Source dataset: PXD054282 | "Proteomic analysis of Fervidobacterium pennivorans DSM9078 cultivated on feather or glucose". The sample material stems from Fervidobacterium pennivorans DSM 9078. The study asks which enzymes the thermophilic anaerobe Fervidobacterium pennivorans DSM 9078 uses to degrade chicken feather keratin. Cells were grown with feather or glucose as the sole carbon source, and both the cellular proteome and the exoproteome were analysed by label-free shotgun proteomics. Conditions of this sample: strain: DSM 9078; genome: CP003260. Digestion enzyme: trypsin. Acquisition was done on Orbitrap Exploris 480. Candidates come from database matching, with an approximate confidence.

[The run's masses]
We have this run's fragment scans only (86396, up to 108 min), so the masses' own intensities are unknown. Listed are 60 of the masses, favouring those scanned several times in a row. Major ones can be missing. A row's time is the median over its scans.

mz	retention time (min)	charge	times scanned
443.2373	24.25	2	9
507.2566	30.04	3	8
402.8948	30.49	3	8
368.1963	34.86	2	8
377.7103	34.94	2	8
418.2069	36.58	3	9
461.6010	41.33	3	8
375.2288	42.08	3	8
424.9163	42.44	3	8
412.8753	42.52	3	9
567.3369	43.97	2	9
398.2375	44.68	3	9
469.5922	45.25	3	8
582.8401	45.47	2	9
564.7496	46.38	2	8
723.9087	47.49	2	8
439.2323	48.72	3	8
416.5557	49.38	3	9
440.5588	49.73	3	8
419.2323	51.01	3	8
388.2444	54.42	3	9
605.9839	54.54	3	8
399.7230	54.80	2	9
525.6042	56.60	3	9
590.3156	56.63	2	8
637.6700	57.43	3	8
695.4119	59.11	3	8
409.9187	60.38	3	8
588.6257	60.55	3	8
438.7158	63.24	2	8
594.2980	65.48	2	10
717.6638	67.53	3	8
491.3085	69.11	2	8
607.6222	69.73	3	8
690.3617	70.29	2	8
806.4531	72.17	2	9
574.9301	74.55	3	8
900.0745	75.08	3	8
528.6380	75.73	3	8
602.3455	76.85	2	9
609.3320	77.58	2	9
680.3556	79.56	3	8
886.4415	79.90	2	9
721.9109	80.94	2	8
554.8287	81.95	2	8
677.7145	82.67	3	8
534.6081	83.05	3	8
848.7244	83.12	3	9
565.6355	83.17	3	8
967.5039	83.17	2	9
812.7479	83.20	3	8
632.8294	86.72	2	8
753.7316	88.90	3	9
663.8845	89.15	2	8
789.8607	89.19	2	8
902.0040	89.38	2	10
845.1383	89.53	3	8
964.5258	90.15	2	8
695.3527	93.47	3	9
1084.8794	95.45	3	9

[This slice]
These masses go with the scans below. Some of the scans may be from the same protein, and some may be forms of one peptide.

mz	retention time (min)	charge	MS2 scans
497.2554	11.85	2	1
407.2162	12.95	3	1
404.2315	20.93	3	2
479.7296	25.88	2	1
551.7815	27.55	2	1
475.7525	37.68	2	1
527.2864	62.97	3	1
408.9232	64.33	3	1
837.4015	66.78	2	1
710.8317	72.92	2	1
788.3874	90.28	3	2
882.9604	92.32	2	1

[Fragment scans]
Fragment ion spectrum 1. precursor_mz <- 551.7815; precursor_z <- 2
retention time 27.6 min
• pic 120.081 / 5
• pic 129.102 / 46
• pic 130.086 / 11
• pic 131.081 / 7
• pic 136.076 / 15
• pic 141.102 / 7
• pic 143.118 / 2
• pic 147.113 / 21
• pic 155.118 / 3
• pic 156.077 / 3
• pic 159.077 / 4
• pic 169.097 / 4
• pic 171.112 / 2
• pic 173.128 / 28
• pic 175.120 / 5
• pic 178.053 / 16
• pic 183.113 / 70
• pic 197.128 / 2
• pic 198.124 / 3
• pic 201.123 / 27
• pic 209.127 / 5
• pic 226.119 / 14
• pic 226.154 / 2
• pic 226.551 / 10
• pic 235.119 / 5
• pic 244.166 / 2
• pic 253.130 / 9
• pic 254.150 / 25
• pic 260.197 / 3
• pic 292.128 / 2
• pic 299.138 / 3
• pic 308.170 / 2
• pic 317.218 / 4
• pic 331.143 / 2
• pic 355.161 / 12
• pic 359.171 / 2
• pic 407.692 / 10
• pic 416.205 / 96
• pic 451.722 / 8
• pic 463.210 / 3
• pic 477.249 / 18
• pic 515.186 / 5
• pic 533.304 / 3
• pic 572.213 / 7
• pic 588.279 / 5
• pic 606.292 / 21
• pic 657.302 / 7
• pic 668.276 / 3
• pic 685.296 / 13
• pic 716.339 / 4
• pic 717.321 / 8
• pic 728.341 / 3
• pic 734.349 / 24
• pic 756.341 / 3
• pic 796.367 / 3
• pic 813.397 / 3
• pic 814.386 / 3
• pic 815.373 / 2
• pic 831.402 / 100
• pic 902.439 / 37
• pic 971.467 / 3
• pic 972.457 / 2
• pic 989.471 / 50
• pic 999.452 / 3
Fragment assignments:
| m/z | ion |
|---|---|
| 147.11 | y1 |
| 260.20 | y2 |
| 317.22 | y3 |
| 477.25 | y4 |
| 606.29 | y5 |
| 734.35 | y6 |
| 831.40 | y7 |
| 416.21 | y7^2 |
| 902.44 | y8 |
| 451.72 | y8^2 |
| 989.47 | y9 |
| 201.12 | b2 |
| 129.10 | y1-H2O |
| 130.09 | y1-NH3 |
| 588.28 | y5-H2O |
| 716.34 | y6-H2O |
| 717.32 | y6-NH3 |
| 813.40 | y7-H2O |
| 407.69 | y7-NH3^2 |
| 971.47 | y9-H2O |
| 183.11 | b2-H2O |
| 254.15 | b3-H2O |
| 173.13 | a2 |
| 244.17 | a3 |
| 131.08 | int. SA-CO |
| 141.10 | int. AP-CO |
| 143.12 | int. GI-CO |
| 159.08 | int. SA |
| 169.10 | int. AP |
| 171.11 | int. GI |
| 198.12 | int. PQ-CO |
| 226.12 | int. PQ |
| 331.14 | int. C(cam)GI |
| 355.16 | int. PQE |
| 572.21 | int. PQEC(cam)G |
| 685.30 | int. PQEC(cam)GI |
First choice: ISAPQEC(cam)GIK, 99%
From: Translation initiation factor IF-2 (infB, H9UEB1)

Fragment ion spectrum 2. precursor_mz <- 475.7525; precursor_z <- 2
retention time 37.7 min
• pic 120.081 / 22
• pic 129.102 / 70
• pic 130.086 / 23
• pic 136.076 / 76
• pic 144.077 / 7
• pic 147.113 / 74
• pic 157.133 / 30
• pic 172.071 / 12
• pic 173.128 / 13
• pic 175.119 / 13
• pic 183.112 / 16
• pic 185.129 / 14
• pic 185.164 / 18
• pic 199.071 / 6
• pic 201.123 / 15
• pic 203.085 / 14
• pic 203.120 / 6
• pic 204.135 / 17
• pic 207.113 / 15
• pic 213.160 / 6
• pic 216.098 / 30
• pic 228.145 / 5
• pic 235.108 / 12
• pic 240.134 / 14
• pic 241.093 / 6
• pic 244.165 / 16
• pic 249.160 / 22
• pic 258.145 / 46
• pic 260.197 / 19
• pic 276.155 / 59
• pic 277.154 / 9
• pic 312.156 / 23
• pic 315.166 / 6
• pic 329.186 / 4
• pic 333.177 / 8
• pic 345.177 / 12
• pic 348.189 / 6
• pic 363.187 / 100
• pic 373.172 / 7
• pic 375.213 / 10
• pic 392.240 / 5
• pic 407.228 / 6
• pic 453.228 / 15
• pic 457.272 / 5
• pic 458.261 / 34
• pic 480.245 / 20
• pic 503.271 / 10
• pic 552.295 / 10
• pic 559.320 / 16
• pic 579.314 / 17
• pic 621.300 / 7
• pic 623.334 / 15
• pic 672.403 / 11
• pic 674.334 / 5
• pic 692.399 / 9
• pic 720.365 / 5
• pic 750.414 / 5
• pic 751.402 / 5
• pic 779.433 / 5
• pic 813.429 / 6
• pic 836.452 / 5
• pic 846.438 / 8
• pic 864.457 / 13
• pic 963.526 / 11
Fragment assignments:
| m/z | ion |
|---|---|
| 147.11 | y1 |
| 204.14 | y2 |
| 333.18 | y3 |
| 480.25 | y4 |
| 579.31 | y5 |
| 692.40 | y6 |
| 779.43 | y7 |
| 836.45 | y8 |
| 172.07 | b2 |
| 129.10 | y1-H2O |
| 130.09 | y1-NH3 |
| 315.17 | y3-H2O |
| 241.09 | b3-H2O |
| 144.08 | a2 |
| 240.13 | int. GSL-H2O |
| 258.15 | int. GSL |
| 120.08 | imm(F) |
First choice: NGSLVFEGK, 99%
From: Translation initiation factor IF-2 (infB, H9UEB1)
Probably mixed in: RAFQNGQAVFMR (3+, m/z 475.58): y1 175.12, b2 228.15, b3 375.21, y3 453.23, b4 503.27, y4 552.30, y5 623.33, b6 674.33

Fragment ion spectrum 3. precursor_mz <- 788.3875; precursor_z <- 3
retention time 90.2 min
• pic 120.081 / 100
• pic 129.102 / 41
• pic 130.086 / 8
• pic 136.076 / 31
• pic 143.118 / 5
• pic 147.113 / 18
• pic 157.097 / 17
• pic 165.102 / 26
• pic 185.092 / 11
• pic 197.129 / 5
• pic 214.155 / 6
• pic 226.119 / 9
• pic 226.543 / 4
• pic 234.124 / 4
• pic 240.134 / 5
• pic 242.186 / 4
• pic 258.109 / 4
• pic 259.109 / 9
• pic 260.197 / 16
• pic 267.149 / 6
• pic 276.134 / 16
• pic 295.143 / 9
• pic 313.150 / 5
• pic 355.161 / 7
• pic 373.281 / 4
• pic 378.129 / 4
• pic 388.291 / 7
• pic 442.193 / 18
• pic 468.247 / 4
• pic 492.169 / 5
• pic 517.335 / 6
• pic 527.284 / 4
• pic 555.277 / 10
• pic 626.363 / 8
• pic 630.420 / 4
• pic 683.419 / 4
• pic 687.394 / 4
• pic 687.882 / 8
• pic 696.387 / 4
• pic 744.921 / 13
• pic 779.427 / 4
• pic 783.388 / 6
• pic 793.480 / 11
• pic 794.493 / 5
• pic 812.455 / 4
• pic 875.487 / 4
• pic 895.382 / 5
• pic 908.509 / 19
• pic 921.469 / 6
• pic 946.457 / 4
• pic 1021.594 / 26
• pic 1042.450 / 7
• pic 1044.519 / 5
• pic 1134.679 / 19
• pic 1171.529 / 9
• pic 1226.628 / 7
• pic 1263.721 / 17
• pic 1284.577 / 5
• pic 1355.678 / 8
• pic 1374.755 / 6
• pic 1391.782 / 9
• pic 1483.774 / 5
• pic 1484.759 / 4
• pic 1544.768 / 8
Fragment assignments:
| m/z | ion |
|---|---|
| 147.11 | y1 |
| 260.20 | y2 |
| 373.28 | y3 |
| 683.42 | y5 |
| 812.46 | y6 |
| 1226.63 | y10 |
| 1355.68 | y11 |
| 1483.77 | y12 |
| 1044.52 | y17^2 |
| 276.13 | b2 |
| 129.10 | y1-H2O |
| 130.09 | y1-NH3 |
| 242.19 | y2-H2O |
| 908.51 | y7-NH3 |
| 259.11 | b2-NH3 |
| 378.13 | int. FDD |
| 492.17 | int. NFDD |
| 120.08 | imm(F) |
| 136.08 | imm(Y) |
First choice: FQNFDDIKEGDELEFYIIK, 99%
From: Translation initiation factor IF-2 (infB, H9UEB1)
Probably mixed in: SPQELLDYIEKLK (2+, m/z 788.44): b2 185.09, b3 313.15, y3 388.29, b4 442.19, y4 517.34, b5 555.28, y5 630.42, b7 783.39, y6 793.48, b8 946.46, y8 1021.59, y9 1134.68, y10 1263.72, y11 1391.78

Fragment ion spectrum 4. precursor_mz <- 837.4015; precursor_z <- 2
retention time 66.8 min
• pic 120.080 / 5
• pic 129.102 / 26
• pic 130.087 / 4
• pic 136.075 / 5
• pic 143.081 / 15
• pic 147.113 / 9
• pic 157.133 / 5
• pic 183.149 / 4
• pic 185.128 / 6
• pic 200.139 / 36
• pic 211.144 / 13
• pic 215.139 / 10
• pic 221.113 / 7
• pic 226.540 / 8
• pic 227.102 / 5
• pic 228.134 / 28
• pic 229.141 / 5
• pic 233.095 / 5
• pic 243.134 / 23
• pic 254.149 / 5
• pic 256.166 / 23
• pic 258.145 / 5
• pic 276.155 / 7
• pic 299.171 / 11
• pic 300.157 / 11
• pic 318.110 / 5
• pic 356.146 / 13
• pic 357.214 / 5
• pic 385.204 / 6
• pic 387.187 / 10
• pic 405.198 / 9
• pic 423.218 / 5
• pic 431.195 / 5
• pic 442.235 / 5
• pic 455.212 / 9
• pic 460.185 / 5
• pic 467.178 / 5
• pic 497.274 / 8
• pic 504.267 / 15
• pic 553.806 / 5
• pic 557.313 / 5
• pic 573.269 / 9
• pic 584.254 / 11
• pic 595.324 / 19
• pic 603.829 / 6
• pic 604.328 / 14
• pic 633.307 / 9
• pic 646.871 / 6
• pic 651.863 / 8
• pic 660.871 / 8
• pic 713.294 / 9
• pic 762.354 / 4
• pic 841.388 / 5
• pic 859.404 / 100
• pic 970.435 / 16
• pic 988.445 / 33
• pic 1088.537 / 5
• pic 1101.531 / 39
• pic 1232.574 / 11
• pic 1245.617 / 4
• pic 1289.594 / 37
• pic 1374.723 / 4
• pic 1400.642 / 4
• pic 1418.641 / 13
Fragment assignments:
| m/z | ion |
|---|---|
| 147.11 | y1 |
| 276.16 | y2 |
| 405.20 | y3 |
| 504.27 | y4 |
| 633.31 | y5 |
| 762.35 | y6 |
| 859.40 | y7 |
| 988.45 | y8 |
| 1101.53 | y9 |
| 1232.57 | y10 |
| 1289.59 | y11 |
| 1418.64 | y12 |
| 143.08 | b2 |
| 256.17 | b3 |
| 385.20 | b4 |
| 442.24 | b5 |
| 573.27 | b6 |
| 129.10 | y1-H2O |
| 130.09 | y1-NH3 |
| 258.15 | y2-H2O |
| 387.19 | y3-H2O |
| 841.39 | y7-H2O |
| 970.44 | y8-H2O |
| 357.21 | a4 |
| 157.13 | int. AL-CO |
| 185.13 | int. AL |
| 215.14 | int. LE-CO |
| 227.10 | int. EP |
| 243.13 | int. LE |
| 300.16 | int. LEG |
| 318.11 | int. EGM |
| 356.15 | int. EPE |
| 431.20 | int. LEGM |
| 455.21 | int. PEEV |
| 584.25 | int. PEEVE |
| 713.29 | int. PEEVEE |
First choice: AALEGMLEPEEVEEK, 99%
From: Translation initiation factor IF-2 (infB, H9UEB1)

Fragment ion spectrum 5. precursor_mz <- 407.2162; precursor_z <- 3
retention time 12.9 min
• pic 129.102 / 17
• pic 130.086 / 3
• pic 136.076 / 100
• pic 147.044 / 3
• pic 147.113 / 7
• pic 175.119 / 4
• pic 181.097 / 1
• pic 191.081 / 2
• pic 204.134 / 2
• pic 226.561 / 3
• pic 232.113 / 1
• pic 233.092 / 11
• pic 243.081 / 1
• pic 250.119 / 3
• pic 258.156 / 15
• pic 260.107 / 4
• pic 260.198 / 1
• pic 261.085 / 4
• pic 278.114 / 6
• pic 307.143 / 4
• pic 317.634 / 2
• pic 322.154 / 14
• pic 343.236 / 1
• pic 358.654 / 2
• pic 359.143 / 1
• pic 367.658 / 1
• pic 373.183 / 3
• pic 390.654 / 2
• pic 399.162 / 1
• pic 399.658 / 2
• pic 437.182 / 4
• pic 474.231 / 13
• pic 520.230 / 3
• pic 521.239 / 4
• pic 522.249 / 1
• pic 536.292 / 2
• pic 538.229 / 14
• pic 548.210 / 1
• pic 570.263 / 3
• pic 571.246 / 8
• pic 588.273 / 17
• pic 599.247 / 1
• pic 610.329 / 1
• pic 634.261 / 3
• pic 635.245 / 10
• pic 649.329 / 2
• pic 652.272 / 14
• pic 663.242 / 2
Fragment assignments:
| m/z | ion |
|---|---|
| 147.11 | y1 |
| 260.20 | y2 |
| 260.11 | b2 |
| 129.10 | y1-H2O |
| 130.09 | y1-NH3 |
| 536.29 | y9-NH3^2 |
| 243.08 | b2-NH3 |
| 232.11 | a2 |
First choice: MQEGEKKELK, 40%; anything else, 60%
From: Translation initiation factor IF-2 (infB, H9UEB1), if the peptide is right

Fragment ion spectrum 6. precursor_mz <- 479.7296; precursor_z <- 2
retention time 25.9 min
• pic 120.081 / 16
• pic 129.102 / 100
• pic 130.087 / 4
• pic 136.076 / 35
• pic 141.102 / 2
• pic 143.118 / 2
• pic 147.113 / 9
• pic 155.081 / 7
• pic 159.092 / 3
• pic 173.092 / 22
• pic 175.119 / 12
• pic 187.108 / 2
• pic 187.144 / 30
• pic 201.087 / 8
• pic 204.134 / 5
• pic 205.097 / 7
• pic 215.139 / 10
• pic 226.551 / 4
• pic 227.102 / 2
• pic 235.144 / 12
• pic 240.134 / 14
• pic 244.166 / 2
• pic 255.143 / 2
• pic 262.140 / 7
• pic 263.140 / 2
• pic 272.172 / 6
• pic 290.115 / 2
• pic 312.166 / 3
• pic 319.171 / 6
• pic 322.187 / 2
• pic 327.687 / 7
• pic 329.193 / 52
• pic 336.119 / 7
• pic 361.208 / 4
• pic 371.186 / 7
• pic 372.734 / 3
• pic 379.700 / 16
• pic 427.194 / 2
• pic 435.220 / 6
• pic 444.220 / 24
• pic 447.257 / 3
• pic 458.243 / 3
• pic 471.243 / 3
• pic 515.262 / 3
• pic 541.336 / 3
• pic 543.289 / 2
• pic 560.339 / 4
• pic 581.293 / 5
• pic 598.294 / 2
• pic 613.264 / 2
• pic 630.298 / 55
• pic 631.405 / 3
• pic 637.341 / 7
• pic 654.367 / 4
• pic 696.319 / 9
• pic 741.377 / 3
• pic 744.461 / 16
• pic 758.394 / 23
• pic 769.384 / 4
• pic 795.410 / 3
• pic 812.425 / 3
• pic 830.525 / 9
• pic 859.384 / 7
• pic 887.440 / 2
Fragment assignments:
| m/z | ion |
|---|---|
| 147.11 | y1 |
| 262.14 | y2 |
| 361.21 | y3 |
| 581.29 | y5 |
| 696.32 | y6 |
| 859.38 | y7 |
| 263.14 | b2 |
| 129.10 | y1-H2O |
| 130.09 | y1-NH3 |
| 235.14 | a2 |
| 136.08 | imm(Y) |
First choice: VYDGYVDK, 90%
From: Translation initiation factor IF-2 (infB, H9UEB1)

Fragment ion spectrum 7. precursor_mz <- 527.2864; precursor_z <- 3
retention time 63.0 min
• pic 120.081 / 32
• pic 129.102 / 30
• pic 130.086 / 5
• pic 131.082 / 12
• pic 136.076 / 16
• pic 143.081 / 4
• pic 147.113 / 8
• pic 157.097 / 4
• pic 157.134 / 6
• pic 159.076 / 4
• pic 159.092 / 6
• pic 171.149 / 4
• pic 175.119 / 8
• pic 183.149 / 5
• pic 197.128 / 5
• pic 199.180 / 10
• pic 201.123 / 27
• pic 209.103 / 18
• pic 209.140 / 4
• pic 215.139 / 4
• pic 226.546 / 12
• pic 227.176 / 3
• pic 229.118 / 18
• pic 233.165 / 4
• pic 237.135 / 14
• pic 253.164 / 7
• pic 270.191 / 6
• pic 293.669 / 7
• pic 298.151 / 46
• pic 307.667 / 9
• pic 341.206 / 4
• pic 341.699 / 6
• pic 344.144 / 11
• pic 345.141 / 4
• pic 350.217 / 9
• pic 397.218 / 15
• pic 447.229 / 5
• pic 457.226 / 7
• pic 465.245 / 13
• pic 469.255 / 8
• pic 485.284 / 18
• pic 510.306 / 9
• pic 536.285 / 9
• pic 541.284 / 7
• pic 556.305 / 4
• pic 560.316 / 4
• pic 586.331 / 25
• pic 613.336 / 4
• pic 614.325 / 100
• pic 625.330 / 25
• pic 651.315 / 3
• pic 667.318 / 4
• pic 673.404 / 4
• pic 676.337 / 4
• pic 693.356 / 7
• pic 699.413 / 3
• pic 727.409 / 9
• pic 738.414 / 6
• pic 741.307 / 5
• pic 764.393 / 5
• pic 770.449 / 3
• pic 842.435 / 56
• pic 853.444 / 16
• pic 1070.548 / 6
Fragment assignments:
| m/z | ion |
|---|---|
| 298.15 | y3 |
| 397.22 | y4 |
| 510.31 | y5 |
| 625.33 | y6 |
| 738.41 | y7 |
| 853.44 | y8 |
| 270.19 | b2 |
| 485.28 | b4 |
| 614.33 | b5 |
| 307.67 | b5^2 |
| 727.41 | b6 |
| 842.44 | b7 |
| 1070.55 | b9 |
| 143.08 | y2-H2O |
| 253.16 | b2-NH3 |
| 469.26 | b8-H2O^2 |
| 586.33 | a5 |
| 699.41 | a6 |
| 201.12 | int. ID-CO |
| 209.10 | int. HA |
| 209.14 | int. VH-CO |
| 229.12 | int. ID |
| 237.14 | int. VH |
| 344.14 | int. DID |
| 345.14 | int. TNE |
| 350.22 | int. IVH |
| 457.23 | int. IDID |
| 465.25 | int. DIVH |
First choice: LRTNEIDIDIVHAA, 99%
From: Translation initiation factor IF-2 (infB, H9UEB1)

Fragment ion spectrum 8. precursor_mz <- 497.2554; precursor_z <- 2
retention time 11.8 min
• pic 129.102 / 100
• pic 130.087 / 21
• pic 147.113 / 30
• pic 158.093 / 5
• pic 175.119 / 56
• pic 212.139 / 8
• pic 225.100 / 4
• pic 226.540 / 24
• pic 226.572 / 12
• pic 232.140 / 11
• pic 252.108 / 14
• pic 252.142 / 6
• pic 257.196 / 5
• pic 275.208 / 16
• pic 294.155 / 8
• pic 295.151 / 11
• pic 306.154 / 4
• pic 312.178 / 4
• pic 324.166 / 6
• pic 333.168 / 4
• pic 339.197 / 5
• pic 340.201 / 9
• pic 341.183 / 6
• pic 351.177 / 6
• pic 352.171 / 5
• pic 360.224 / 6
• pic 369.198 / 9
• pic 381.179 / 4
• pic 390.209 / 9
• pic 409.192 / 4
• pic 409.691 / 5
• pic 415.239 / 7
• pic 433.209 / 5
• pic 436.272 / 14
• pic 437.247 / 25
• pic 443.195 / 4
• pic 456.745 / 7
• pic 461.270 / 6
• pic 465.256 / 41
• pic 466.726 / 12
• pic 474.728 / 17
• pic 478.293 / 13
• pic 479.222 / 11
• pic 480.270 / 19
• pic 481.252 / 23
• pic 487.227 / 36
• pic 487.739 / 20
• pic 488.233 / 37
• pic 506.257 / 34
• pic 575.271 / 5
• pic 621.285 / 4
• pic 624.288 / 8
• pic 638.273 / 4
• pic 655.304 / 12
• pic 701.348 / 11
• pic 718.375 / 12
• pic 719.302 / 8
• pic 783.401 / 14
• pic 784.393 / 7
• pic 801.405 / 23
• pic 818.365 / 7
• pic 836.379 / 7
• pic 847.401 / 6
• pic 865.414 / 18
Fragment assignments:
| m/z | ion |
|---|---|
| 147.11 | y1 |
| 275.21 | y2 |
| 461.27 | y4 |
| 718.38 | y6 |
| 865.41 | y7 |
| 433.21 | y7^2 |
| 719.30 | b6 |
| 847.40 | b7 |
| 129.10 | y1-H2O |
| 130.09 | y1-NH3 |
| 257.20 | y2-H2O |
| 701.35 | y6-NH3 |
| 351.18 | y6-NH3^2 |
| 212.14 | b2-CH4SO |
| 340.20 | b3-CH4SO |
| 655.30 | b6-CH4SO |
| 783.40 | b7-CH4SO |
| 465.26 | parent-CH4SO^2 |
First choice: KM(ox)QEGEKK, 80%; anything else, 20%
From: Translation initiation factor IF-2 (infB, H9UEB1), if the peptide is right

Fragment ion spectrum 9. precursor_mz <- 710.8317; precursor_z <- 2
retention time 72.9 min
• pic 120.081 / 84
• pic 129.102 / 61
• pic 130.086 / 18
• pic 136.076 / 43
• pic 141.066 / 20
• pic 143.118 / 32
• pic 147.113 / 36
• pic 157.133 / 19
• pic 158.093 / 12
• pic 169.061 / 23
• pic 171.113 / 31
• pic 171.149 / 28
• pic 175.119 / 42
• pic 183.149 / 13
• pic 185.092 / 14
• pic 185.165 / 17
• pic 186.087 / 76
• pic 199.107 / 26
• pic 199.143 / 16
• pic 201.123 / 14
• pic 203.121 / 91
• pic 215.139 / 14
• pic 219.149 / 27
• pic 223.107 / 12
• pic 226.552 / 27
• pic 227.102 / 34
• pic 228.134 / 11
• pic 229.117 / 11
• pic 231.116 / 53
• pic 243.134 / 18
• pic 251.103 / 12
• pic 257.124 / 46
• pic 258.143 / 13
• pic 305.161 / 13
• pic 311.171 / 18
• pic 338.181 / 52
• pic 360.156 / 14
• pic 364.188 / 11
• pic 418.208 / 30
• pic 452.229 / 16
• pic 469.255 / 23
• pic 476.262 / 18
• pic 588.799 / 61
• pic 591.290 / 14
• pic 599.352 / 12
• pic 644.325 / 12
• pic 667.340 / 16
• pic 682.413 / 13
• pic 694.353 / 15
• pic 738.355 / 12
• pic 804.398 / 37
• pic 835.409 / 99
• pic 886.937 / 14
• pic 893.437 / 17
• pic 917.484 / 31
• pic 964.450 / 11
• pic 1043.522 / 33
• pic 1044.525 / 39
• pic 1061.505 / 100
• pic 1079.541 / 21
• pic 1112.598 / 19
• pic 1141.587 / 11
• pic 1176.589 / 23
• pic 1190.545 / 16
Fragment assignments: no ion series assigned
First choice: none found

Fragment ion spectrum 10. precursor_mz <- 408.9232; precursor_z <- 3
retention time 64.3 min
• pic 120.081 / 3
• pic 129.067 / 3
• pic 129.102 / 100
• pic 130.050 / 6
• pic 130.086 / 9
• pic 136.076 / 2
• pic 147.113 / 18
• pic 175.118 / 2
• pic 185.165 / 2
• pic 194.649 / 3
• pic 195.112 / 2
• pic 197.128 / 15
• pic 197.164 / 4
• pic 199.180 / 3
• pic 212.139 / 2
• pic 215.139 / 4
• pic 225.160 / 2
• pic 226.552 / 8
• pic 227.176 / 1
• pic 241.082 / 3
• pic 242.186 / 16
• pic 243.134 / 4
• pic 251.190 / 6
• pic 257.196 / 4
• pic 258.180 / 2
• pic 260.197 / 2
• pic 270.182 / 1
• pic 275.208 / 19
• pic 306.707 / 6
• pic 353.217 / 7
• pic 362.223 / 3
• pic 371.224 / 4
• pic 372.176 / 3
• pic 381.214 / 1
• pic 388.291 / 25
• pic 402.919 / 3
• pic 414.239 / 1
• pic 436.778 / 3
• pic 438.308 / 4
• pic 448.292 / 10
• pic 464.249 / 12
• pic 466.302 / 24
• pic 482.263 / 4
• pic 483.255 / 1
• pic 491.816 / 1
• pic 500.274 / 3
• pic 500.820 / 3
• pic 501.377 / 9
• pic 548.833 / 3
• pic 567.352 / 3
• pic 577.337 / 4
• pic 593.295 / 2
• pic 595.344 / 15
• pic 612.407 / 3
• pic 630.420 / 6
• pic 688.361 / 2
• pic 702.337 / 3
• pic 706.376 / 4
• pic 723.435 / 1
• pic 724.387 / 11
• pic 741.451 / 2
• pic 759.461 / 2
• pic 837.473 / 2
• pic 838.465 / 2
Fragment assignments:
| m/z | ion |
|---|---|
| 147.11 | y1 |
| 275.21 | y2 |
| 388.29 | y3 |
| 194.65 | y3^2 |
| 501.38 | y4 |
| 251.19 | y4^2 |
| 630.42 | y5 |
| 759.46 | y6 |
| 436.78 | y7^2 |
| 500.82 | y8^2 |
| 353.22 | b3 |
| 466.30 | b4 |
| 595.34 | b5 |
| 724.39 | b6 |
| 837.47 | b7 |
| 129.10 | y1-H2O |
| 130.09 | y1-NH3 |
| 257.20 | y2-H2O |
| 258.18 | y2-NH3 |
| 612.41 | y5-H2O |
| 306.71 | y5-H2O^2 |
| 741.45 | y6-H2O |
| 371.22 | y6-H2O^2 |
| 491.82 | y8-H2O^2 |
| 448.29 | b4-H2O |
| 577.34 | b5-H2O |
| 706.38 | b6-H2O |
| 197.13 | a2 |
| 438.31 | a4 |
| 567.35 | a5 |
| 402.92 | parent-H2O^3 |
| 199.18 | int. IL-CO |
| 215.14 | int. LE-CO |
| 227.18 | int. IL |
| 242.19 | int. IK |
| 243.13 | int. LE |
| 372.18 | int. LEE |
| 500.27 | int. KLEE |
First choice: (pyro)-QIKLEEILKK, 99%
From: Translation initiation factor IF-2 (infB, H9UEB1)

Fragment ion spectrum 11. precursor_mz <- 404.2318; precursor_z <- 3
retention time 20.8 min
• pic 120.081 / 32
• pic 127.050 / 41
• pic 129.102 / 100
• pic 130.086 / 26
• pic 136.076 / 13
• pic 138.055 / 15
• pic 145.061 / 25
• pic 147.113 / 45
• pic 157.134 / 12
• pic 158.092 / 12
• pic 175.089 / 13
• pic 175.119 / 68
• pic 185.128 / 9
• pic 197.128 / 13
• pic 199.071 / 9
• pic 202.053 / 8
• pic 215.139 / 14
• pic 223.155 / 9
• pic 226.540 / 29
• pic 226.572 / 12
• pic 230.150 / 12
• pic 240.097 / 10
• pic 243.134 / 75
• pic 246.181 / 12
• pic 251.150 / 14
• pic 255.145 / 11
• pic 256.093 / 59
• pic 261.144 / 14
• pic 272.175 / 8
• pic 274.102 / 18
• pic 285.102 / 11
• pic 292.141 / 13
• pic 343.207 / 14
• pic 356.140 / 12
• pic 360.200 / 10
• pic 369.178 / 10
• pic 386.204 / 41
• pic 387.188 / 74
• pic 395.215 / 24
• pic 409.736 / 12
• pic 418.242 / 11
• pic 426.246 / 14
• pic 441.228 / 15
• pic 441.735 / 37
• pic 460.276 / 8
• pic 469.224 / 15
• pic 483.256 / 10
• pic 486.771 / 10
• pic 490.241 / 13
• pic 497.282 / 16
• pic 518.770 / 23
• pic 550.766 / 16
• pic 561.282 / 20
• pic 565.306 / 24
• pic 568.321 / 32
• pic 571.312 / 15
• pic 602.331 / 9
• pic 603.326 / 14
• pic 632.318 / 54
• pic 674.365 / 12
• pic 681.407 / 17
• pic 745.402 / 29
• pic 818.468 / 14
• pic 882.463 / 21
Fragment assignments: no ion series assigned
First choice: unknown
A peptide near this m/z would explain some peaks: IAM(ox)HIAAM(ox)APR (3+, m/z 405.21): y1 175.12, b2 185.13, y3 343.21, b4 469.22, y4 490.24, y5 561.28, y6 632.32, y7 745.40, y8 882.46

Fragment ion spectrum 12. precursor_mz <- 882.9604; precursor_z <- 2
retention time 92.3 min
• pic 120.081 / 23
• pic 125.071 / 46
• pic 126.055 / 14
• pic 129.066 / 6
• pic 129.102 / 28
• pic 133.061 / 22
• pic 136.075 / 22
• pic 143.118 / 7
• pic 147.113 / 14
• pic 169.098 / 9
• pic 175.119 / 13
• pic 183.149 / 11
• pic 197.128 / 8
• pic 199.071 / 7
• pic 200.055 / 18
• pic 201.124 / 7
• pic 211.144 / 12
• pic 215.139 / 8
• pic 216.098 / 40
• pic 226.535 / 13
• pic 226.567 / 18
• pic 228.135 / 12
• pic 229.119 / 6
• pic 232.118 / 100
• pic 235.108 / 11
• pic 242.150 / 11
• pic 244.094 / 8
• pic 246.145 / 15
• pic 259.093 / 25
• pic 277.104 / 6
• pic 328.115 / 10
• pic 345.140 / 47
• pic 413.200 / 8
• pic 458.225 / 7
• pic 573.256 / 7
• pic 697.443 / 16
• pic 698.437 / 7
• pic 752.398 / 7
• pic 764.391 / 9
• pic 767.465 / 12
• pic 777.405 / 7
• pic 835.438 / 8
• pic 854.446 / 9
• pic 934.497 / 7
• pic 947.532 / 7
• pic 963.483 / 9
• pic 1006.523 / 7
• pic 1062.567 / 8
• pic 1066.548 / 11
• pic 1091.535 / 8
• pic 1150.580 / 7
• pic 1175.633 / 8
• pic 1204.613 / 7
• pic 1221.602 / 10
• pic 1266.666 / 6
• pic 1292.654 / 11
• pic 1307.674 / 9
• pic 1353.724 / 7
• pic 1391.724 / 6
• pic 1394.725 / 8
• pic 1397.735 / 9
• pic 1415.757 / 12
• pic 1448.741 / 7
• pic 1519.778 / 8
Fragment assignments:
| m/z | ion |
|---|---|
| 133.06 | y1 |
| 246.15 | y2 |
| 752.40 | y8 |
| 1307.67 | y13 |
| 216.10 | b2 |
| 345.14 | b3 |
| 458.23 | b4 |
| 573.26 | b5 |
| 1150.58 | b10 |
| 1221.60 | b11 |
| 1292.65 | b12 |
| 1391.72 | b13 |
| 1448.74 | b14 |
| 1519.78 | b15 |
| 228.14 | y2-H2O |
| 229.12 | y2-NH3 |
| 947.53 | y10-NH3 |
| 1062.57 | y11-NH3 |
| 1175.63 | y12-NH3 |
| 199.07 | b2-NH3 |
| 328.12 | b3-NH3 |
| 242.15 | int. AAV |
First choice: TNEIDIDIVHAAVGAIN, 99%
From: Translation initiation factor IF-2 (infB, H9UEB1)

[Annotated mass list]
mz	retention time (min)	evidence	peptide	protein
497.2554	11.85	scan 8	KM(ox)QEGEKK (uncertain)	infB, if the peptide is right
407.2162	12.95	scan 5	MQEGEKKELK (only a guess)	infB, if the peptide is right
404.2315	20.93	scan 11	unknown	-
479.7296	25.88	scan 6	VYDGYVDK	infB
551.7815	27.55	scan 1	ISAPQEC(cam)GIK	infB
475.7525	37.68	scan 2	NGSLVFEGK	infB
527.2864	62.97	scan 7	LRTNEIDIDIVHAA	infB
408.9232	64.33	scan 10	(pyro)-QIKLEEILKK	infB
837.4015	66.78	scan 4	AALEGMLEPEEVEEK	infB
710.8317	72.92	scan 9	unknown	-
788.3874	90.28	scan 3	FQNFDDIKEGDELEFYIIK	infB
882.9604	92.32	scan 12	TNEIDIDIVHAAVGAIN	infB

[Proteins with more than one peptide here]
- Scans 1, 2, 3, 4, 6, 7, 10 and 12: 8 peptides of Translation initiation factor IF-2 (infB, H9UEB1). These scans cover residues 454-463, 494-512, 563-577, 600-607, 616-624 and 638-666 of its 684 residues. Scans 5 and 8 may belong here too.